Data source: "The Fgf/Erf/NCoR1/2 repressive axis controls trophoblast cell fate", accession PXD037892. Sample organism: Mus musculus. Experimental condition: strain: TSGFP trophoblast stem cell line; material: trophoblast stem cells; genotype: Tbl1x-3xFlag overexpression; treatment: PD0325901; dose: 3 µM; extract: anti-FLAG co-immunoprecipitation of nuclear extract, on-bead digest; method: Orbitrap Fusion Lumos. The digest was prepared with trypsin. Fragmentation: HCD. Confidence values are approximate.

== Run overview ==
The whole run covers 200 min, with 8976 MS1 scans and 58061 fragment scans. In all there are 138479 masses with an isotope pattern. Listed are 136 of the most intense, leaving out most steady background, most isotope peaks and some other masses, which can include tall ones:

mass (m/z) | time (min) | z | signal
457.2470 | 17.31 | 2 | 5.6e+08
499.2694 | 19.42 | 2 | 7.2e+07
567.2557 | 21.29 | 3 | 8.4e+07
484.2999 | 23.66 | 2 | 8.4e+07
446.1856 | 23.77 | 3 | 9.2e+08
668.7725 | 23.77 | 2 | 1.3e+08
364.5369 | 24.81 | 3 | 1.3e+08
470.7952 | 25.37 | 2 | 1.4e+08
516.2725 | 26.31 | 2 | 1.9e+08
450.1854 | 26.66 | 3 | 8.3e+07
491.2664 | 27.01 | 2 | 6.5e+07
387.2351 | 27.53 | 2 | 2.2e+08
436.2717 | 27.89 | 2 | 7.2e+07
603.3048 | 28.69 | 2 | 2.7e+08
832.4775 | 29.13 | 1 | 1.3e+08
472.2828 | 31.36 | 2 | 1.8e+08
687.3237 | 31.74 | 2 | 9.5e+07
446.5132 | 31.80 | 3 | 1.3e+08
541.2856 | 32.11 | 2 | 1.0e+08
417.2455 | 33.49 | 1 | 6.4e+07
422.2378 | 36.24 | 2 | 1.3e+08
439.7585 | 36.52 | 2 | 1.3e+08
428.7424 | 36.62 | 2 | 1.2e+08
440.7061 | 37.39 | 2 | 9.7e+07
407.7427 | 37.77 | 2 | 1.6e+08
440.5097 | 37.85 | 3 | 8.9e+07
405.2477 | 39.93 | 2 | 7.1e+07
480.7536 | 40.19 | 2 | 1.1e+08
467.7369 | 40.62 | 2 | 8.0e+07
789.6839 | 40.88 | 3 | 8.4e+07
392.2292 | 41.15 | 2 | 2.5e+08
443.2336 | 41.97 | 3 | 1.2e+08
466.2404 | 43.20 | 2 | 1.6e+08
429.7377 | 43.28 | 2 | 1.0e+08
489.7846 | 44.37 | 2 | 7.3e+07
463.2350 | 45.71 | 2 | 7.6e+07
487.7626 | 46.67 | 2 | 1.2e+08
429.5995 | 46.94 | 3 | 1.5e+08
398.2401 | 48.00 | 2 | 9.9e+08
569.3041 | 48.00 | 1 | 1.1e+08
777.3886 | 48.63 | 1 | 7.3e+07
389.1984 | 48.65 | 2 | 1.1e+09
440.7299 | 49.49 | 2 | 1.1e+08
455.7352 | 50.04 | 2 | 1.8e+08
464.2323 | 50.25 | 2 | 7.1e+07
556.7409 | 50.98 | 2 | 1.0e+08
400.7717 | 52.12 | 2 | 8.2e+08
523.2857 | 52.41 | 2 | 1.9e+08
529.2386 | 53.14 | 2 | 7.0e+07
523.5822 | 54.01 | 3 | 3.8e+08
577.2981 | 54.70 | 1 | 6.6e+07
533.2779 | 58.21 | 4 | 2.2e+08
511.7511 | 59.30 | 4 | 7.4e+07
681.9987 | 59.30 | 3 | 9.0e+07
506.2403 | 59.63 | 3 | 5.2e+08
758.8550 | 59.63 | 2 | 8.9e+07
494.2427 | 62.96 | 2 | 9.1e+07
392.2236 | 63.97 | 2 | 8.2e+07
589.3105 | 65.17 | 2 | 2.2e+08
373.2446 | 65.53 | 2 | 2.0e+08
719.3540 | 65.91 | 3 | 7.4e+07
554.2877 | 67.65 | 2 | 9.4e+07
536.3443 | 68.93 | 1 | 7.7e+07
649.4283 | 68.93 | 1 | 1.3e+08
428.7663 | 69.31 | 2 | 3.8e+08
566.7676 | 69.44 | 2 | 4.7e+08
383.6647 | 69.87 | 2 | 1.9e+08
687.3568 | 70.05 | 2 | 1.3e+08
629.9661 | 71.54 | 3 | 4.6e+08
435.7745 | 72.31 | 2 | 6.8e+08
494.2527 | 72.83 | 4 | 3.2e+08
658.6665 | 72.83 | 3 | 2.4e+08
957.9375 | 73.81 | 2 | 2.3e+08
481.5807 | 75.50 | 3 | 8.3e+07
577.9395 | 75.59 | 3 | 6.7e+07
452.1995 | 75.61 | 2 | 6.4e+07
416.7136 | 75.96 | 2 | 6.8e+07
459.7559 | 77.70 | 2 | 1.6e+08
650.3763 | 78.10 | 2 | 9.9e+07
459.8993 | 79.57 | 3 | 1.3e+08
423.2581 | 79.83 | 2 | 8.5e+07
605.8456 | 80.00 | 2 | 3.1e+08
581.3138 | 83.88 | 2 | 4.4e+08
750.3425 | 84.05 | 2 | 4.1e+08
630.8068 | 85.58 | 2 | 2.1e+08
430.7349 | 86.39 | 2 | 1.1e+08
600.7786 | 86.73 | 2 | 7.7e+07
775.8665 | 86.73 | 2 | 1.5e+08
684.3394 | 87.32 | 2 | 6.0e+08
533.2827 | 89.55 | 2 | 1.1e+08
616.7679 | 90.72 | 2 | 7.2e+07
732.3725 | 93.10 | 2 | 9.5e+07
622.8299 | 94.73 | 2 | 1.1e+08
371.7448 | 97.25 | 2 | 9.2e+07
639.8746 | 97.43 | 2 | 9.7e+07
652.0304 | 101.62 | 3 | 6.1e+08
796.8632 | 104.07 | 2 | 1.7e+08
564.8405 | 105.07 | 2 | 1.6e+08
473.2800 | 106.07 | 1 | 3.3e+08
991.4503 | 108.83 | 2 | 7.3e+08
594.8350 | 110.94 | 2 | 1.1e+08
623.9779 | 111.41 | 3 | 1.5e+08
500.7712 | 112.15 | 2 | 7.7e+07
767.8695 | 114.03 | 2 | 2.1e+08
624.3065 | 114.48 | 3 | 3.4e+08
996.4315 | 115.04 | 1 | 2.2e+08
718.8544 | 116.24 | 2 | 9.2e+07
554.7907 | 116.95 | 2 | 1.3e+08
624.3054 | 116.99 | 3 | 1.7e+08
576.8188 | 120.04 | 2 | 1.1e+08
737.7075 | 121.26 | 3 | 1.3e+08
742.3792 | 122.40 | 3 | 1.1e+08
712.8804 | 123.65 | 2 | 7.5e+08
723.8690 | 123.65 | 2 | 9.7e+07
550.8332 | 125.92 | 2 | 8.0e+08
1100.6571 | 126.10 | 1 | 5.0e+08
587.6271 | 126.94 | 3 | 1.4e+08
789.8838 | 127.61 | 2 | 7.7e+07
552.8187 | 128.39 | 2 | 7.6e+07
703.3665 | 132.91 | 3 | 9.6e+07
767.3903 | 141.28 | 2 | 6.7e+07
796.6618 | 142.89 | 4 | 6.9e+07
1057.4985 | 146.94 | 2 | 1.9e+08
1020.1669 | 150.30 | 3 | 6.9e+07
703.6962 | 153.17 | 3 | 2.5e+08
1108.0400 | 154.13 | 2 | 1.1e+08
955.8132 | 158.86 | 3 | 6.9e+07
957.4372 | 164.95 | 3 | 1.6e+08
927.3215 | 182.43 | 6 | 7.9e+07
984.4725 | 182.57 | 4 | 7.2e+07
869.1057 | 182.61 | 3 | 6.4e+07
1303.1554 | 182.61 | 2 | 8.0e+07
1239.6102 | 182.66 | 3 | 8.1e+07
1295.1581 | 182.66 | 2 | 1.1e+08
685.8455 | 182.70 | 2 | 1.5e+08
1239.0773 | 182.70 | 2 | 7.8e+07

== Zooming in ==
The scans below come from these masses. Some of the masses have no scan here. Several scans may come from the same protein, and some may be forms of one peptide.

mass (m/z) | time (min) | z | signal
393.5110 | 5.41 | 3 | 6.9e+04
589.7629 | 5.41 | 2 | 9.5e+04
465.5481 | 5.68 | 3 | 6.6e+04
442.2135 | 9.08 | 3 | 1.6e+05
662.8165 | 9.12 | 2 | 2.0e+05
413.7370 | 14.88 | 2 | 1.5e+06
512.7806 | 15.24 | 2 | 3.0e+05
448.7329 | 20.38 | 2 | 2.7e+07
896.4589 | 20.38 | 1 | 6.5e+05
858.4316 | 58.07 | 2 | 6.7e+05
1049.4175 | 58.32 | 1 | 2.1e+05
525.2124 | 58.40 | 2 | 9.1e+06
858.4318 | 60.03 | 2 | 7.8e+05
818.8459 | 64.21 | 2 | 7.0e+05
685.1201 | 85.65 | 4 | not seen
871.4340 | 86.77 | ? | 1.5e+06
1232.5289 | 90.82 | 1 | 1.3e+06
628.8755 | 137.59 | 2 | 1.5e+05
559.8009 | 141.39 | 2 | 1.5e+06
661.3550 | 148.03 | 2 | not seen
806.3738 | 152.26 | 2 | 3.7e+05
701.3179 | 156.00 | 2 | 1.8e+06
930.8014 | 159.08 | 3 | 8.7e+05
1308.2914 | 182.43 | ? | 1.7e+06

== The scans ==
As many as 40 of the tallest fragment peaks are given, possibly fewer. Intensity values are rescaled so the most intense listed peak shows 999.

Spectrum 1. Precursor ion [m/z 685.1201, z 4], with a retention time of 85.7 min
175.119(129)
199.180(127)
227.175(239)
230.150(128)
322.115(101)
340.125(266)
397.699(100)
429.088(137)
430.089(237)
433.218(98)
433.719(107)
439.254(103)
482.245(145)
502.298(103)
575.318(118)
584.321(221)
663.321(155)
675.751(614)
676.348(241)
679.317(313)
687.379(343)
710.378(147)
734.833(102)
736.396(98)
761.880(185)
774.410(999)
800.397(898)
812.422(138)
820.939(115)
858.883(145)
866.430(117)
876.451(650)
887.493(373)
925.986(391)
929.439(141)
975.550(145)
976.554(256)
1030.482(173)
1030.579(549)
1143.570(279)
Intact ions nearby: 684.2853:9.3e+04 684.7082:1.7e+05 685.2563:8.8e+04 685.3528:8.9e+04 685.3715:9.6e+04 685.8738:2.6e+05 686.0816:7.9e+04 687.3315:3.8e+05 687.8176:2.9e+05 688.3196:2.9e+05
Suggested sequence: TKPTPHLDGHHVVFGQVISGQEVVR [fairly confident]
Source protein: Peptidyl-prolyl cis-trans isomerase G (Ppig, A2AR02)
Assigned peaks: 774.410 is y7; 876.451 is b16(2+); 925.986 is b17(2+); 887.493 is y8; 687.379 is y6; 710.378 is b13(2+); 812.422 is b15(2+); 175.119 is y1; 230.150 is b2; 502.298 is y4; 433.218 is PTPH internal

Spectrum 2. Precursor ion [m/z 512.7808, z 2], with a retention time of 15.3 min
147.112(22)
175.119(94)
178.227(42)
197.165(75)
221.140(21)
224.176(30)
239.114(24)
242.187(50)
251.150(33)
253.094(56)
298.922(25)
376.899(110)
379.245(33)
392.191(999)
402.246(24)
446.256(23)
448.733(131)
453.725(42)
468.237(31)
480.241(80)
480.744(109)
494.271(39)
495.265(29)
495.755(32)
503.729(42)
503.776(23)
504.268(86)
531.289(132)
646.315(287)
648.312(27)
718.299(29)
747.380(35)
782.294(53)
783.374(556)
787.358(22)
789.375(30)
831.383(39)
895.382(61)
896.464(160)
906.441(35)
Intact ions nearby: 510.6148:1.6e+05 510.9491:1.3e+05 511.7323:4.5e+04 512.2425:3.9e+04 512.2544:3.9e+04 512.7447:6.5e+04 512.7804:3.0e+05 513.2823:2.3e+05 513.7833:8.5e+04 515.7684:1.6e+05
Suggested sequence: KIHDENLR [confident]
Source protein: Luc7-like protein 3 (Luc7l3, Q5SUF2)
Assigned peaks: 392.191 is y6(2+); 783.374 is y6; 646.315 is y5; 896.464 is y7; 531.289 is y4; 448.733 is y7(2+); 175.119 is y1; 504.268 is p-NH3(2+); 253.094 is HD internal; 242.187 is b2; 494.271 is b4; 379.245 is b3; 251.150 is IH internal; 224.176 is b2-H2O; 402.246 is y3; 503.776 is p-H2O(2+)

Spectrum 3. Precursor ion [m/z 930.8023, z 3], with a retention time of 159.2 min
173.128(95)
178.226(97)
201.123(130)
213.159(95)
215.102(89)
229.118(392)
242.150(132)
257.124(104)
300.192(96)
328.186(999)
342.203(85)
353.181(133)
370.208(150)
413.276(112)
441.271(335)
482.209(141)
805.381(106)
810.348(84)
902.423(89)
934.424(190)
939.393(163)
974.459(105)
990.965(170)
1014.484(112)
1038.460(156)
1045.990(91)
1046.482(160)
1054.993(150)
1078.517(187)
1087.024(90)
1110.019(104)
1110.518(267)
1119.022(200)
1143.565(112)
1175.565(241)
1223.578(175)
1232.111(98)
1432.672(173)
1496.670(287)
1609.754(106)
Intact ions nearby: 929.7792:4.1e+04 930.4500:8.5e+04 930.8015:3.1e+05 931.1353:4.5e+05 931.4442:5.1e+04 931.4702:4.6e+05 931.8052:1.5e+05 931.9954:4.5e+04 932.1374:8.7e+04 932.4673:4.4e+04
Suggested sequence: IDVLLQQIEELGSEGKVEEAQGMM(ox)K [tentative]; alternatively IDVLLQQIEELGSEGKVEEAQGM(ox)MK [tentative]
The site of the modification is ambiguous.
Source protein: Luc7-like protein 3 (Luc7l3, Q5SUF2)
Assigned peaks (best match): 328.186 is b3; 229.118 is b2; 441.271 is b4; 1496.670 is y14; 1110.518 is y20-NH3(2+); 1175.565 is y21(2+); 1119.022 is y20(2+); 934.424 is y17(2+); 1223.578 is y11; 1432.672 is y14-CH4SO; 990.965 is y18(2+); 939.393 is y8; 1046.482 is y19-NH3(2+); 1038.460 is y9; 1054.993 is y19(2+); 370.208 is LQQ internal; 482.209 is y4; 242.150 is LQ internal; 201.123 is a2; 413.276 is a4; 1143.565 is y21-CH4SO(2+); 805.381 is y15(2+); 1609.754 is y15; 974.459 is y9-CH4SO; 1110.019 is y20-H2O(2+); 257.124 is QQ internal; 1232.111 is y22(2+); 300.192 is a3; 213.159 is VL internal; 1045.990 is y19-H2O(2+); 1087.024 is y20-CH4SO(2+); 902.423 is y17-CH4SO(2+); 215.102 is DV internal; 810.348 is y7

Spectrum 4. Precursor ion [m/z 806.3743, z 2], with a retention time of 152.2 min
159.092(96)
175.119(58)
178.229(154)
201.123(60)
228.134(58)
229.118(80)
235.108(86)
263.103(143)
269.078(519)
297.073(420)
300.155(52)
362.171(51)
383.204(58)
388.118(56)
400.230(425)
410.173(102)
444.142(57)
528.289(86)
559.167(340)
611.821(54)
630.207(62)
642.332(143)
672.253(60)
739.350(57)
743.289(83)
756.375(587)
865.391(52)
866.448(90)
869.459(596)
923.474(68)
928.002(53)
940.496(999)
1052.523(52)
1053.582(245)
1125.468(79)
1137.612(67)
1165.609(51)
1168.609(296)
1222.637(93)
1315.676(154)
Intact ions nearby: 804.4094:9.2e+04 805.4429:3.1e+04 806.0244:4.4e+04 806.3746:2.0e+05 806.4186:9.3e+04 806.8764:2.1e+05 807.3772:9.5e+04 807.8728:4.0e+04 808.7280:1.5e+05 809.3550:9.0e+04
Suggested sequence: C(mmts)FFDIAINNQPAGR [confident]
Source protein: Peptidyl-prolyl cis-trans isomerase G (Ppig, A2AR02)
Assigned peaks: 940.496 is y9; 869.459 is y8; 756.375 is y7; 269.078 is a2; 400.230 is y4; 297.073 is b2; 559.167 is b4; 1168.609 is y11; 1053.582 is y10; 1315.676 is y12; 263.103 is FD internal; 642.332 is y6; 410.173 is FFD internal; 528.289 is y5; 235.108 is FD-CO internal; 743.289 is b6; 229.118 is DI internal; 923.474 is y9-NH3; 672.253 is b5; 201.123 is DI-CO internal; 175.119 is y1; 383.204 is y4-NH3; 228.134 is IN internal; 739.350 is y7-NH3; 444.142 is b3; 300.155 is DIA internal

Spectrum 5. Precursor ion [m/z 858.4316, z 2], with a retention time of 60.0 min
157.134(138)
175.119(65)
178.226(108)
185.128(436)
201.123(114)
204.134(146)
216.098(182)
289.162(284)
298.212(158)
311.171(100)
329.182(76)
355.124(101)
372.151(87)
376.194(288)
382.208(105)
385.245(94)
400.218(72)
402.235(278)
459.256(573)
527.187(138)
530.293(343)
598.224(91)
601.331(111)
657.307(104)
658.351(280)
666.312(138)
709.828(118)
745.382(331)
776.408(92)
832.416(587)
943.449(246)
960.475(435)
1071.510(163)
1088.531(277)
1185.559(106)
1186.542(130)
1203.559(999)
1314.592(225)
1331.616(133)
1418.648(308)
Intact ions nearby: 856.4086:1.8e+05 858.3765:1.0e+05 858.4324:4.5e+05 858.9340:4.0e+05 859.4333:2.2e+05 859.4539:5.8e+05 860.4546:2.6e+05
Suggested sequence: LALSQN(deam)QQSSGAAGPTGK [confident]
Source protein: Luc7-like protein 3 (Luc7l3, Q5SUF2)
Assigned peaks: 1203.559 is y13; 832.416 is y10; 459.256 is y5; 185.128 is b2; 960.475 is y11; 530.293 is y6; 745.382 is y9; 1418.648 is y15; 658.351 is y8; 402.235 is y4; 1088.531 is y12; 943.449 is y11-NH3; 1314.592 is y14-NH3; 216.098 is SQ internal; 1071.510 is y12-NH3; 298.212 is b3; 204.134 is y2; 157.134 is a2; 666.312 is y14(2+); 1331.616 is y14; 1186.542 is y13-NH3; 709.828 is y15(2+); 201.123 is LS internal; 601.331 is y7; 1185.559 is y13-H2O; 657.307 is y14-H2O(2+); 311.171 is LSQ-H2O internal; 385.245 is b4; 372.151 is QN(deam)Q internal; 329.182 is LSQ internal; 400.218 is ALSQ internal

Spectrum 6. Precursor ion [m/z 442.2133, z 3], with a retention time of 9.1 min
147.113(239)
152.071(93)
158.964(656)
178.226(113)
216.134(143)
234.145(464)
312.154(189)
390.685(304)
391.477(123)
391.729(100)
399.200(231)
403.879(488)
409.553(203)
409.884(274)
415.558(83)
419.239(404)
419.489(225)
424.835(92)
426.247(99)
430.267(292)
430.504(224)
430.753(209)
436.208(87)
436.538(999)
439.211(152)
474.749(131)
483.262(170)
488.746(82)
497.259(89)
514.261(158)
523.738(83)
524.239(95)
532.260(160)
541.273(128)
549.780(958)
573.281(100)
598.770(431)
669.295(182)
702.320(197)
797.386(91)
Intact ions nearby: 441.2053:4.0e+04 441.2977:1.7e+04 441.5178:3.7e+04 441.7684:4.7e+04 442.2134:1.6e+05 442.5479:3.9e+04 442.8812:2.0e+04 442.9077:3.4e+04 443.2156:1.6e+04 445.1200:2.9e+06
Suggested sequence: KADREQS(ph)PVSK [fairly confident]
Source protein: Peptidyl-prolyl cis-trans isomerase G (Ppig, A2AR02)
Assigned peaks: 436.538 is p-NH3(3+); 549.780 is y10-H3PO4(2+); 234.145 is y2; 598.770 is y10(2+); 430.267 is y4; 409.884 is p-H3PO4(3+) isotope; 147.113 is y1; 399.200 is b7-H3PO4(2+); 409.553 is p-H3PO4(3+); 514.261 is y9-H3PO4(2+); 216.134 is y2-H2O; 797.386 is b7-H3PO4; 497.259 is b9-H3PO4(2+); 436.208 is p-H2O(3+)

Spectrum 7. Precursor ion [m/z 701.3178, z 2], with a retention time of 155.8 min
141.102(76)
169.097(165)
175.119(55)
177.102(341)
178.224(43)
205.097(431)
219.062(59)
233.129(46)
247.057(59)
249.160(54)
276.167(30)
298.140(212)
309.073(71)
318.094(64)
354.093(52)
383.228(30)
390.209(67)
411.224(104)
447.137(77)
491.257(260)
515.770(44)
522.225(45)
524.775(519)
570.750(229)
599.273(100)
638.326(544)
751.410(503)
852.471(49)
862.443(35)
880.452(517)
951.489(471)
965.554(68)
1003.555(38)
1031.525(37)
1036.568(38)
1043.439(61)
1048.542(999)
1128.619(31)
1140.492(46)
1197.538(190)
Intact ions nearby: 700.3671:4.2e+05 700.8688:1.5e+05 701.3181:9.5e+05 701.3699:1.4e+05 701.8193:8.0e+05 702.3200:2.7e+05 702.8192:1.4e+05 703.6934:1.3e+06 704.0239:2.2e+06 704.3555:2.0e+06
Suggested sequence: GFC(mmts)PAELFTNTR [confident]
Source protein: Luc7-like protein 3 (Luc7l3, Q5SUF2)
Assigned peaks: 1048.542 is y9; 638.326 is y5; 524.775 is y9(2+); 880.452 is y7; 751.410 is y6; 951.489 is y8; 205.097 is b2; 177.102 is a2; 491.257 is y4; 298.140 is PAE internal; 1197.538 is y10; 169.097 is PA internal; 411.224 is PAEL internal; 599.273 is y10(2+); 447.137 is C(mmts)PAE internal; 141.102 is PA-CO internal; 390.209 is y3; 318.094 is C(mmts)PA internal; 219.062 is C(mmts)P-CO internal; 247.057 is C(mmts)P internal; 175.119 is y1; 354.093 is b3; 515.770 is y9-H2O(2+); 1031.525 is y9-NH3; 862.443 is y7-H2O; 276.167 is y2

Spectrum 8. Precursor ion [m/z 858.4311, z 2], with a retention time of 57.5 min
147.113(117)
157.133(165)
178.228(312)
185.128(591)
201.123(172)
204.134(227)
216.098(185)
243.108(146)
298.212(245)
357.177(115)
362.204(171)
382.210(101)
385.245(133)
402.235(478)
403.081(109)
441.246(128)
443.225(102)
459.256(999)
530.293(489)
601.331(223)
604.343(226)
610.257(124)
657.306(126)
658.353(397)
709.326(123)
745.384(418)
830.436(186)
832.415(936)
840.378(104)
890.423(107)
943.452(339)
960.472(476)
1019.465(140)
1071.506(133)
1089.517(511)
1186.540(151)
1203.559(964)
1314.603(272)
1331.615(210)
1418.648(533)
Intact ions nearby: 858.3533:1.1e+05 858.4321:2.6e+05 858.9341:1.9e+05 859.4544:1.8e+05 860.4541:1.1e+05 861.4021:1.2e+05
The same precursor as scan 5, but 2 min earlier. A modification may sit on another residue here, which would move the fragments between the two sites. Shared peaks include scan 5's y7, y8, y9, y10, y11, y13, y14 and y15.
Suggested sequence: LALSQNQ(deam)QSSGAAGPTGK [fairly confident]; alternatively LALSQN(deam)QQSSGAAGPTGK [doubtful]
The site of the modification is ambiguous.
Source protein: Luc7-like protein 3 (Luc7l3, Q5SUF2)
Assigned peaks (best match): 459.256 is y5; 1203.559 is y13; 832.415 is y10; 185.128 is b2; 1418.648 is y15; 1089.517 is y12; 530.293 is y6; 402.235 is y4; 960.472 is y11; 745.384 is y9; 658.353 is y8; 943.452 is y11-NH3; 298.212 is b3; 204.134 is y2; 601.331 is y7; 1331.615 is y14; 216.098 is SQ internal; 201.123 is LS internal; 157.133 is a2; 1186.540 is y13-NH3; 243.108 is QN internal; 1071.506 is y12-H2O; 385.245 is b4; 441.246 is y5-H2O; 657.306 is y14-H2O(2+); 147.113 is y1; 443.225 is LSQN internal

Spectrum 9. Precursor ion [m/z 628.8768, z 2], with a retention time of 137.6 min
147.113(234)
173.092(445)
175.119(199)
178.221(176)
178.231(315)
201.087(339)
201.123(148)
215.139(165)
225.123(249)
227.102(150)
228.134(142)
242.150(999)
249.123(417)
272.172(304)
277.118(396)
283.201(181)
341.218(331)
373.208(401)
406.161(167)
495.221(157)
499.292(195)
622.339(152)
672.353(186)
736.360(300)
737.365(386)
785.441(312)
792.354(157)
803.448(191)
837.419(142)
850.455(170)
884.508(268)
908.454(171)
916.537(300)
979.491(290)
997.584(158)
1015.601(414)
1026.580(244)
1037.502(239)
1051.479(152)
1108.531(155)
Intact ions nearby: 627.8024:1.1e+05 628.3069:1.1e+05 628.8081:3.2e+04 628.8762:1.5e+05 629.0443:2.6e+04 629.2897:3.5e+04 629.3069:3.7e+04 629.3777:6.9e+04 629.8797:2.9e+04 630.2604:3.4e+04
Suggested sequence: IQVLTDKIDVL [fairly confident]
Source protein: Luc7-like protein 3 (Luc7l3, Q5SUF2)
Assigned peaks: 242.150 is b2; 1015.601 is y9; 341.218 is b3; 785.441 is y7-H2O; 916.537 is y8; 225.123 is b2-NH3; 1026.580 is b9; 803.448 is y7; 997.584 is y9-H2O

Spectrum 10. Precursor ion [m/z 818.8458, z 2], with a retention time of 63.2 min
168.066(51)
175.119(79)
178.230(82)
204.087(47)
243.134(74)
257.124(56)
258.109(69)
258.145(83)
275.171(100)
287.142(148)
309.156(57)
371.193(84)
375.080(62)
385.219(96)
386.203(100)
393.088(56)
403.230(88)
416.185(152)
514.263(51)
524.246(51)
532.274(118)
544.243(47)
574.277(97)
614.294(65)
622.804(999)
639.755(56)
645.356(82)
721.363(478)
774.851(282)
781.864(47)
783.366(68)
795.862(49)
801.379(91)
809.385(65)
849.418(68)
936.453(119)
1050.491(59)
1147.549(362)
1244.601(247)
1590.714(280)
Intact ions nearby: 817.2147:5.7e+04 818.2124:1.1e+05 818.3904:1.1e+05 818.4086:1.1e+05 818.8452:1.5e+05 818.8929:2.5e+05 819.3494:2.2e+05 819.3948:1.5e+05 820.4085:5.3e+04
Suggested sequence: EC(mmts)NPPNSQPASYQR [confident]
Source protein: Peptidyl-prolyl cis-trans isomerase G (Ppig, A2AR02)
Assigned peaks: 622.804 is y11(2+); 721.363 is y6; 1147.549 is y10; 1244.601 is y11; 936.453 is y8; 574.277 is y10(2+); 175.119 is y1; 849.418 is y7; 614.294 is y11-NH3(2+); 375.080 is b3-H2O; 1050.491 is y9; 309.156 is NPP internal; 393.088 is b3; 524.246 is PPNSQ internal

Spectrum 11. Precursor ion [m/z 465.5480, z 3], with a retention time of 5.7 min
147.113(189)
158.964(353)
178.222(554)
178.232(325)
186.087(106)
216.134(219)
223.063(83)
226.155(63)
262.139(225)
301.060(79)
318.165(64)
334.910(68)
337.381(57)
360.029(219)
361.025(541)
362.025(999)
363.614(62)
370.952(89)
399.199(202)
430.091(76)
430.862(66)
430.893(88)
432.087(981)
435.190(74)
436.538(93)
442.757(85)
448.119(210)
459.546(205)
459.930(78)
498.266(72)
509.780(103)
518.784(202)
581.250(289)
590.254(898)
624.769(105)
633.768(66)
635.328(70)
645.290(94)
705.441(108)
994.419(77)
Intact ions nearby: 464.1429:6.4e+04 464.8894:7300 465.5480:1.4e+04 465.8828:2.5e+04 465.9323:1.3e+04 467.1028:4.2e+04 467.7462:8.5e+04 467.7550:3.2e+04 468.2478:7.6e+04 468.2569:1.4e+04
Suggested sequence: SKGQEN(deam)DHVHDK [fairly confident]
Source protein: Peptidyl-prolyl cis-trans isomerase G (Ppig, A2AR02)
Assigned peaks: 590.254 is y10(2+); 581.250 is y10-H2O(2+); 262.139 is y2; 216.134 is b2; 459.546 is p-H2O(3+); 399.199 is y3; 147.113 is y1; 624.769 is b11(2+); 645.290 is b6; 436.538 is y11(3+); 994.419 is y8; 498.266 is y4; 635.328 is y5; 318.165 is y5(2+)

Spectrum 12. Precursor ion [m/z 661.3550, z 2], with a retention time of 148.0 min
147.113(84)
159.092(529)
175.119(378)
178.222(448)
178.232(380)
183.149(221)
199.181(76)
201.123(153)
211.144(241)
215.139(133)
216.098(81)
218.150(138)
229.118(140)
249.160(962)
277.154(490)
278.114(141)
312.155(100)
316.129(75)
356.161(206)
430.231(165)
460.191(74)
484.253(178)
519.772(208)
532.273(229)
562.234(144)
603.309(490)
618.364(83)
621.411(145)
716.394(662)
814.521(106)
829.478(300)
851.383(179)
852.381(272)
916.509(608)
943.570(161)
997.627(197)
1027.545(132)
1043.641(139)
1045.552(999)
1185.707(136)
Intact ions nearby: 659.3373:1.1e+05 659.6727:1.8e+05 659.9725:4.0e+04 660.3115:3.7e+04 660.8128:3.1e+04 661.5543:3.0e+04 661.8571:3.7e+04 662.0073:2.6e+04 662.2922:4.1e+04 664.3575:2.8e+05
Suggested sequence: YLQ(deam)SLLAEVER [confident]
Source protein: Luc7-like protein 3 (Luc7l3, Q5SUF2)
Assigned peaks: 1045.552 is y9; 249.160 is a2; 716.394 is y6; 916.509 is y8; 603.309 is y5; 277.154 is b2; 175.119 is y1; 829.478 is y7; 532.273 is y4; 201.123 is SL internal; 229.118 is EV internal; 1027.545 is y9-H2O

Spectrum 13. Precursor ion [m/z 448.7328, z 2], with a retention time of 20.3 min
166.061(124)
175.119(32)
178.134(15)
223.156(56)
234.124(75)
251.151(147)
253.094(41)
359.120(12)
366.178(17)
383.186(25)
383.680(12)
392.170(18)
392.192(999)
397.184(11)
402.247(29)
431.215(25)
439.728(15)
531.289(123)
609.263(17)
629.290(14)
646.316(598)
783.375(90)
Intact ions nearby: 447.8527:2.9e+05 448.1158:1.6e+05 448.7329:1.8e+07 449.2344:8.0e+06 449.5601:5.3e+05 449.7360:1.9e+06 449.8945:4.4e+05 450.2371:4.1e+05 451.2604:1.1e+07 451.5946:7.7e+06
Compared with scan 2, this peptide measures about 128.10 Da lighter. Shared peaks include that scan's y1, y3, y4, y5, y6 and y6(2+). Moved by the same mass: that scan's b3 to 251.151 (b2 here), b4 to 366.178 (b3 here).
Suggested sequence: IHDENLR [confident]
Source protein: Luc7-like protein 3 (Luc7l3, Q5SUF2)
Assigned peaks: 392.192 is y6(2+); 646.316 is y5; 251.151 is b2; 531.289 is y4; 783.375 is y6; 223.156 is a2; 253.094 is HD internal; 175.119 is y1; 402.247 is y3; 383.186 is y6-H2O(2+); 366.178 is b3; 609.263 is b5; 439.728 is p-H2O(2+); 629.290 is y5-NH3; 359.120 is DEN internal; 383.680 is y6-NH3(2+)

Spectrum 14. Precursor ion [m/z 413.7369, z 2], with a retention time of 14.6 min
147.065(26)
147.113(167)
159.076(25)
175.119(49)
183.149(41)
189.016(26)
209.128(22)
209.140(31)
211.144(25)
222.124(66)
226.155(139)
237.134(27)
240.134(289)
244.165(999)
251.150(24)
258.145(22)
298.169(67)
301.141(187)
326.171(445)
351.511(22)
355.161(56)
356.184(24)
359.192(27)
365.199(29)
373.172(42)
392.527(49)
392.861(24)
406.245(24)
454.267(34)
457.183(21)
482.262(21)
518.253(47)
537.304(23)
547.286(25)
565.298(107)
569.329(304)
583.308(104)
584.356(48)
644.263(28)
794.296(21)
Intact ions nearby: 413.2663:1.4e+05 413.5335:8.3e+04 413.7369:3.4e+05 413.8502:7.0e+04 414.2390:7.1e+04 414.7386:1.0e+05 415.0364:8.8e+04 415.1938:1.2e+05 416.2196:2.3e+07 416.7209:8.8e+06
Suggested sequence: EKPLDPK [fairly confident]
Source protein: Peptidyl-prolyl cis-trans isomerase G (Ppig, A2AR02)
Assigned peaks: 244.165 is y2; 326.171 is PLD internal; 569.329 is y5; 240.134 is b2-H2O; 147.113 is y1; 226.155 is y2-H2O; 565.298 is b5-H2O; 583.308 is b5; 183.149 is PL-CO internal; 454.267 is y4-H2O; 359.192 is y3; 211.144 is PL internal; 258.145 is b2

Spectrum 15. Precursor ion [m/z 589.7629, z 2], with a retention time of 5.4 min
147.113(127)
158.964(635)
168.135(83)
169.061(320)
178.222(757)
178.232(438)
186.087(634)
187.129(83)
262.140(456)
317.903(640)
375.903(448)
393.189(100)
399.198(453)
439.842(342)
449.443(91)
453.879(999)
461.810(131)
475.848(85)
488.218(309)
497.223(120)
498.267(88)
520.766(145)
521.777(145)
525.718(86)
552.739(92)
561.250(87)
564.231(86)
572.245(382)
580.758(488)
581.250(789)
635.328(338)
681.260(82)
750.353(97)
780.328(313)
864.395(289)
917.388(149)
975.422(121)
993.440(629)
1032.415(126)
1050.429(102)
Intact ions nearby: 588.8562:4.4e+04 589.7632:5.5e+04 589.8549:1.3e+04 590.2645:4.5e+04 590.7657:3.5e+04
Against scan 11, this peptide measures about 216.11 Da lighter. The peaks in common include scan 11's y1, y2, y3, y4 and y5.
Suggested sequence: GQENDHVHDK [confident]
Source protein: Peptidyl-prolyl cis-trans isomerase G (Ppig, A2AR02)
Assigned peaks: 581.250 is p-NH3(2+); 186.087 is b2; 993.440 is y8; 580.758 is p-H2O(2+); 262.140 is y2; 399.198 is y3; 635.328 is y5; 169.061 is b2-NH3; 780.328 is b7; 488.218 is y8-H2O(2+); 864.395 is y7; 917.388 is b8; 147.113 is y1; 1032.415 is b9; 975.422 is y8-H2O; 497.223 is y8(2+); 750.353 is y6; 552.739 is y9-NH3(2+); 498.267 is y4; 561.250 is y9(2+); 681.260 is b6

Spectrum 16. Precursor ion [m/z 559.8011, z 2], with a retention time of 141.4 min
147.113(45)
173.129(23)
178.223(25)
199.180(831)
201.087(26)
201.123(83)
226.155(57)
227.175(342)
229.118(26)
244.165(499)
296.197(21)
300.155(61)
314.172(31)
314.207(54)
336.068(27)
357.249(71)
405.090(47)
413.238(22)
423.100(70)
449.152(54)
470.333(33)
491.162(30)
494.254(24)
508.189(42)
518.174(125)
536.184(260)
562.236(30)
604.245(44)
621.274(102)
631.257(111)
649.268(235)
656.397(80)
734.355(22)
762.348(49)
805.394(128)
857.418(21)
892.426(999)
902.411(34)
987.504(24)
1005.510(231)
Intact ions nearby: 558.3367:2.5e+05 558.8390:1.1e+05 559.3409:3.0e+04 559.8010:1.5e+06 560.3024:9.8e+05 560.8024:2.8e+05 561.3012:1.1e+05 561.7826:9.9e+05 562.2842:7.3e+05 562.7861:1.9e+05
Suggested sequence: ILSC(mmts)GELIPK [confident]
Source protein: Peptidyl-prolyl cis-trans isomerase G (Ppig, A2AR02)
Assigned peaks: 892.426 is y8; 199.180 is a2; 244.165 is y2; 227.175 is b2; 649.268 is b6; 1005.510 is y9; 805.394 is y7; 631.257 is b6-H2O; 621.274 is a6; 201.123 is LS internal; 656.397 is y6; 357.249 is y3; 423.100 is SC(mmts)GE internal; 300.155 is GEL internal; 226.155 is y2-H2O; 449.152 is C(mmts)GEL internal; 314.207 is b3; 762.348 is b7; 147.113 is y1; 470.333 is y4; 336.068 is C(mmts)GE internal; 494.254 is y9-H2O(2+); 987.504 is y9-H2O; 173.129 is LS-CO internal; 734.355 is a7; 413.238 is GELI internal; 857.418 is b8-H2O; 296.197 is b3-H2O

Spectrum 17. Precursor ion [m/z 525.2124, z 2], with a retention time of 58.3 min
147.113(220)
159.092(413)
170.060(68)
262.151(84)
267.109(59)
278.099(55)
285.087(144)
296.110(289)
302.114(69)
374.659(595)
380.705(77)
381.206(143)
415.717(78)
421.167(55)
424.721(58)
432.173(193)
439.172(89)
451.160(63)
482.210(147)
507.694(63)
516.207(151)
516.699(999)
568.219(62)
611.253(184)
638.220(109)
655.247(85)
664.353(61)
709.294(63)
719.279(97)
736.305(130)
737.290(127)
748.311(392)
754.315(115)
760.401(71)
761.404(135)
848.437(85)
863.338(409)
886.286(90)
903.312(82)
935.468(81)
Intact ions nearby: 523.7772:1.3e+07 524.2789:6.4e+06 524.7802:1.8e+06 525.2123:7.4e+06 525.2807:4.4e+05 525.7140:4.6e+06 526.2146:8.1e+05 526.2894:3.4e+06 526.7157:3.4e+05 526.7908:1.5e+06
Suggested sequence: WDHESVC(mmts)K [confident]
Source protein: Luc7-like protein 3 (Luc7l3, Q5SUF2)
Assigned peaks: 516.699 is p-NH3(2+); 374.659 is y6(2+); 159.092 is immonium W; 863.338 is y7; 748.311 is y6; 296.110 is y2; 147.113 is y1; 432.173 is y7(2+); 611.253 is y5; 516.207 is p-H2O(2+); 482.210 is y4; 736.305 is b6-H2O; 754.315 is b6; 439.172 is b3; 655.247 is b5; 903.312 is b7; 302.114 is b2; 568.219 is b4; 267.109 is HE internal; 278.099 is y2-H2O

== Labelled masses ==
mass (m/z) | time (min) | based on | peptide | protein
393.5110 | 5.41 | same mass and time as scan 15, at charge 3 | GQENDHVHDK | Ppig
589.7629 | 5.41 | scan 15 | GQENDHVHDK | Ppig
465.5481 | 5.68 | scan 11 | SKGQEN(deam)DHVHDK | Ppig
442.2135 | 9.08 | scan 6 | KADREQS(ph)PVSK | Ppig
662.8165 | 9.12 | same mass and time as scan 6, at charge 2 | KADREQS(ph)PVSK | Ppig
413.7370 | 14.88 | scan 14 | EKPLDPK | Ppig
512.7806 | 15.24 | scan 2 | KIHDENLR | Luc7l3
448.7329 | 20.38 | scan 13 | IHDENLR | Luc7l3
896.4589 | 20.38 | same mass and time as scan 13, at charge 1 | IHDENLR | Luc7l3
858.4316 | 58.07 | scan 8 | LALSQNQ(deam)QSSGAAGPTGK (site uncertain) | Luc7l3
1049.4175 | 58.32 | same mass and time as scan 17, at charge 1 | WDHESVC(mmts)K | Luc7l3
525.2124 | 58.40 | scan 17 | WDHESVC(mmts)K | Luc7l3
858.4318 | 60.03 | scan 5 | LALSQN(deam)QQSSGAAGPTGK | Luc7l3
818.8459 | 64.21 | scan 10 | EC(mmts)NPPNSQPASYQR | Ppig
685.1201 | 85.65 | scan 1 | TKPTPHLDGHHVVFGQVISGQEVVR | Ppig
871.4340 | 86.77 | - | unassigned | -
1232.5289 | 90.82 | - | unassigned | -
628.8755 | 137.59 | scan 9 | IQVLTDKIDVL | Luc7l3
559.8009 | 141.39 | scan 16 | ILSC(mmts)GELIPK | Ppig
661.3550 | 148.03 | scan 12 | YLQ(deam)SLLAEVER | Luc7l3
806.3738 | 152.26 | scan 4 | C(mmts)FFDIAINNQPAGR | Ppig
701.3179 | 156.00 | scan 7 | GFC(mmts)PAELFTNTR | Luc7l3
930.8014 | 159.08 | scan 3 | IDVLLQQIEELGSEGKVEEAQGMM(ox)K (site uncertain) | Luc7l3
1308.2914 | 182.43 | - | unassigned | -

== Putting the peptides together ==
- Scans 1, 4, 6, 10, 11, 14, 15 and 16: 8 peptides of Peptidyl-prolyl cis-trans isomerase G (Ppig, A2AR02). These scans cover residues 10-23, 128-152, 171-180, 307-320, 500-506, 679-689 and 723-734 of its 752 residues.
- Scans 2, 3, 5, 7, 8, 9, 12, 13 and 17: 8 peptides of Luc7-like protein 3 (Luc7l3, Q5SUF2). These scans cover residues 29-36, 41-52, 60-67, 88-98, 107-124 and 129-160 of its 432 residues.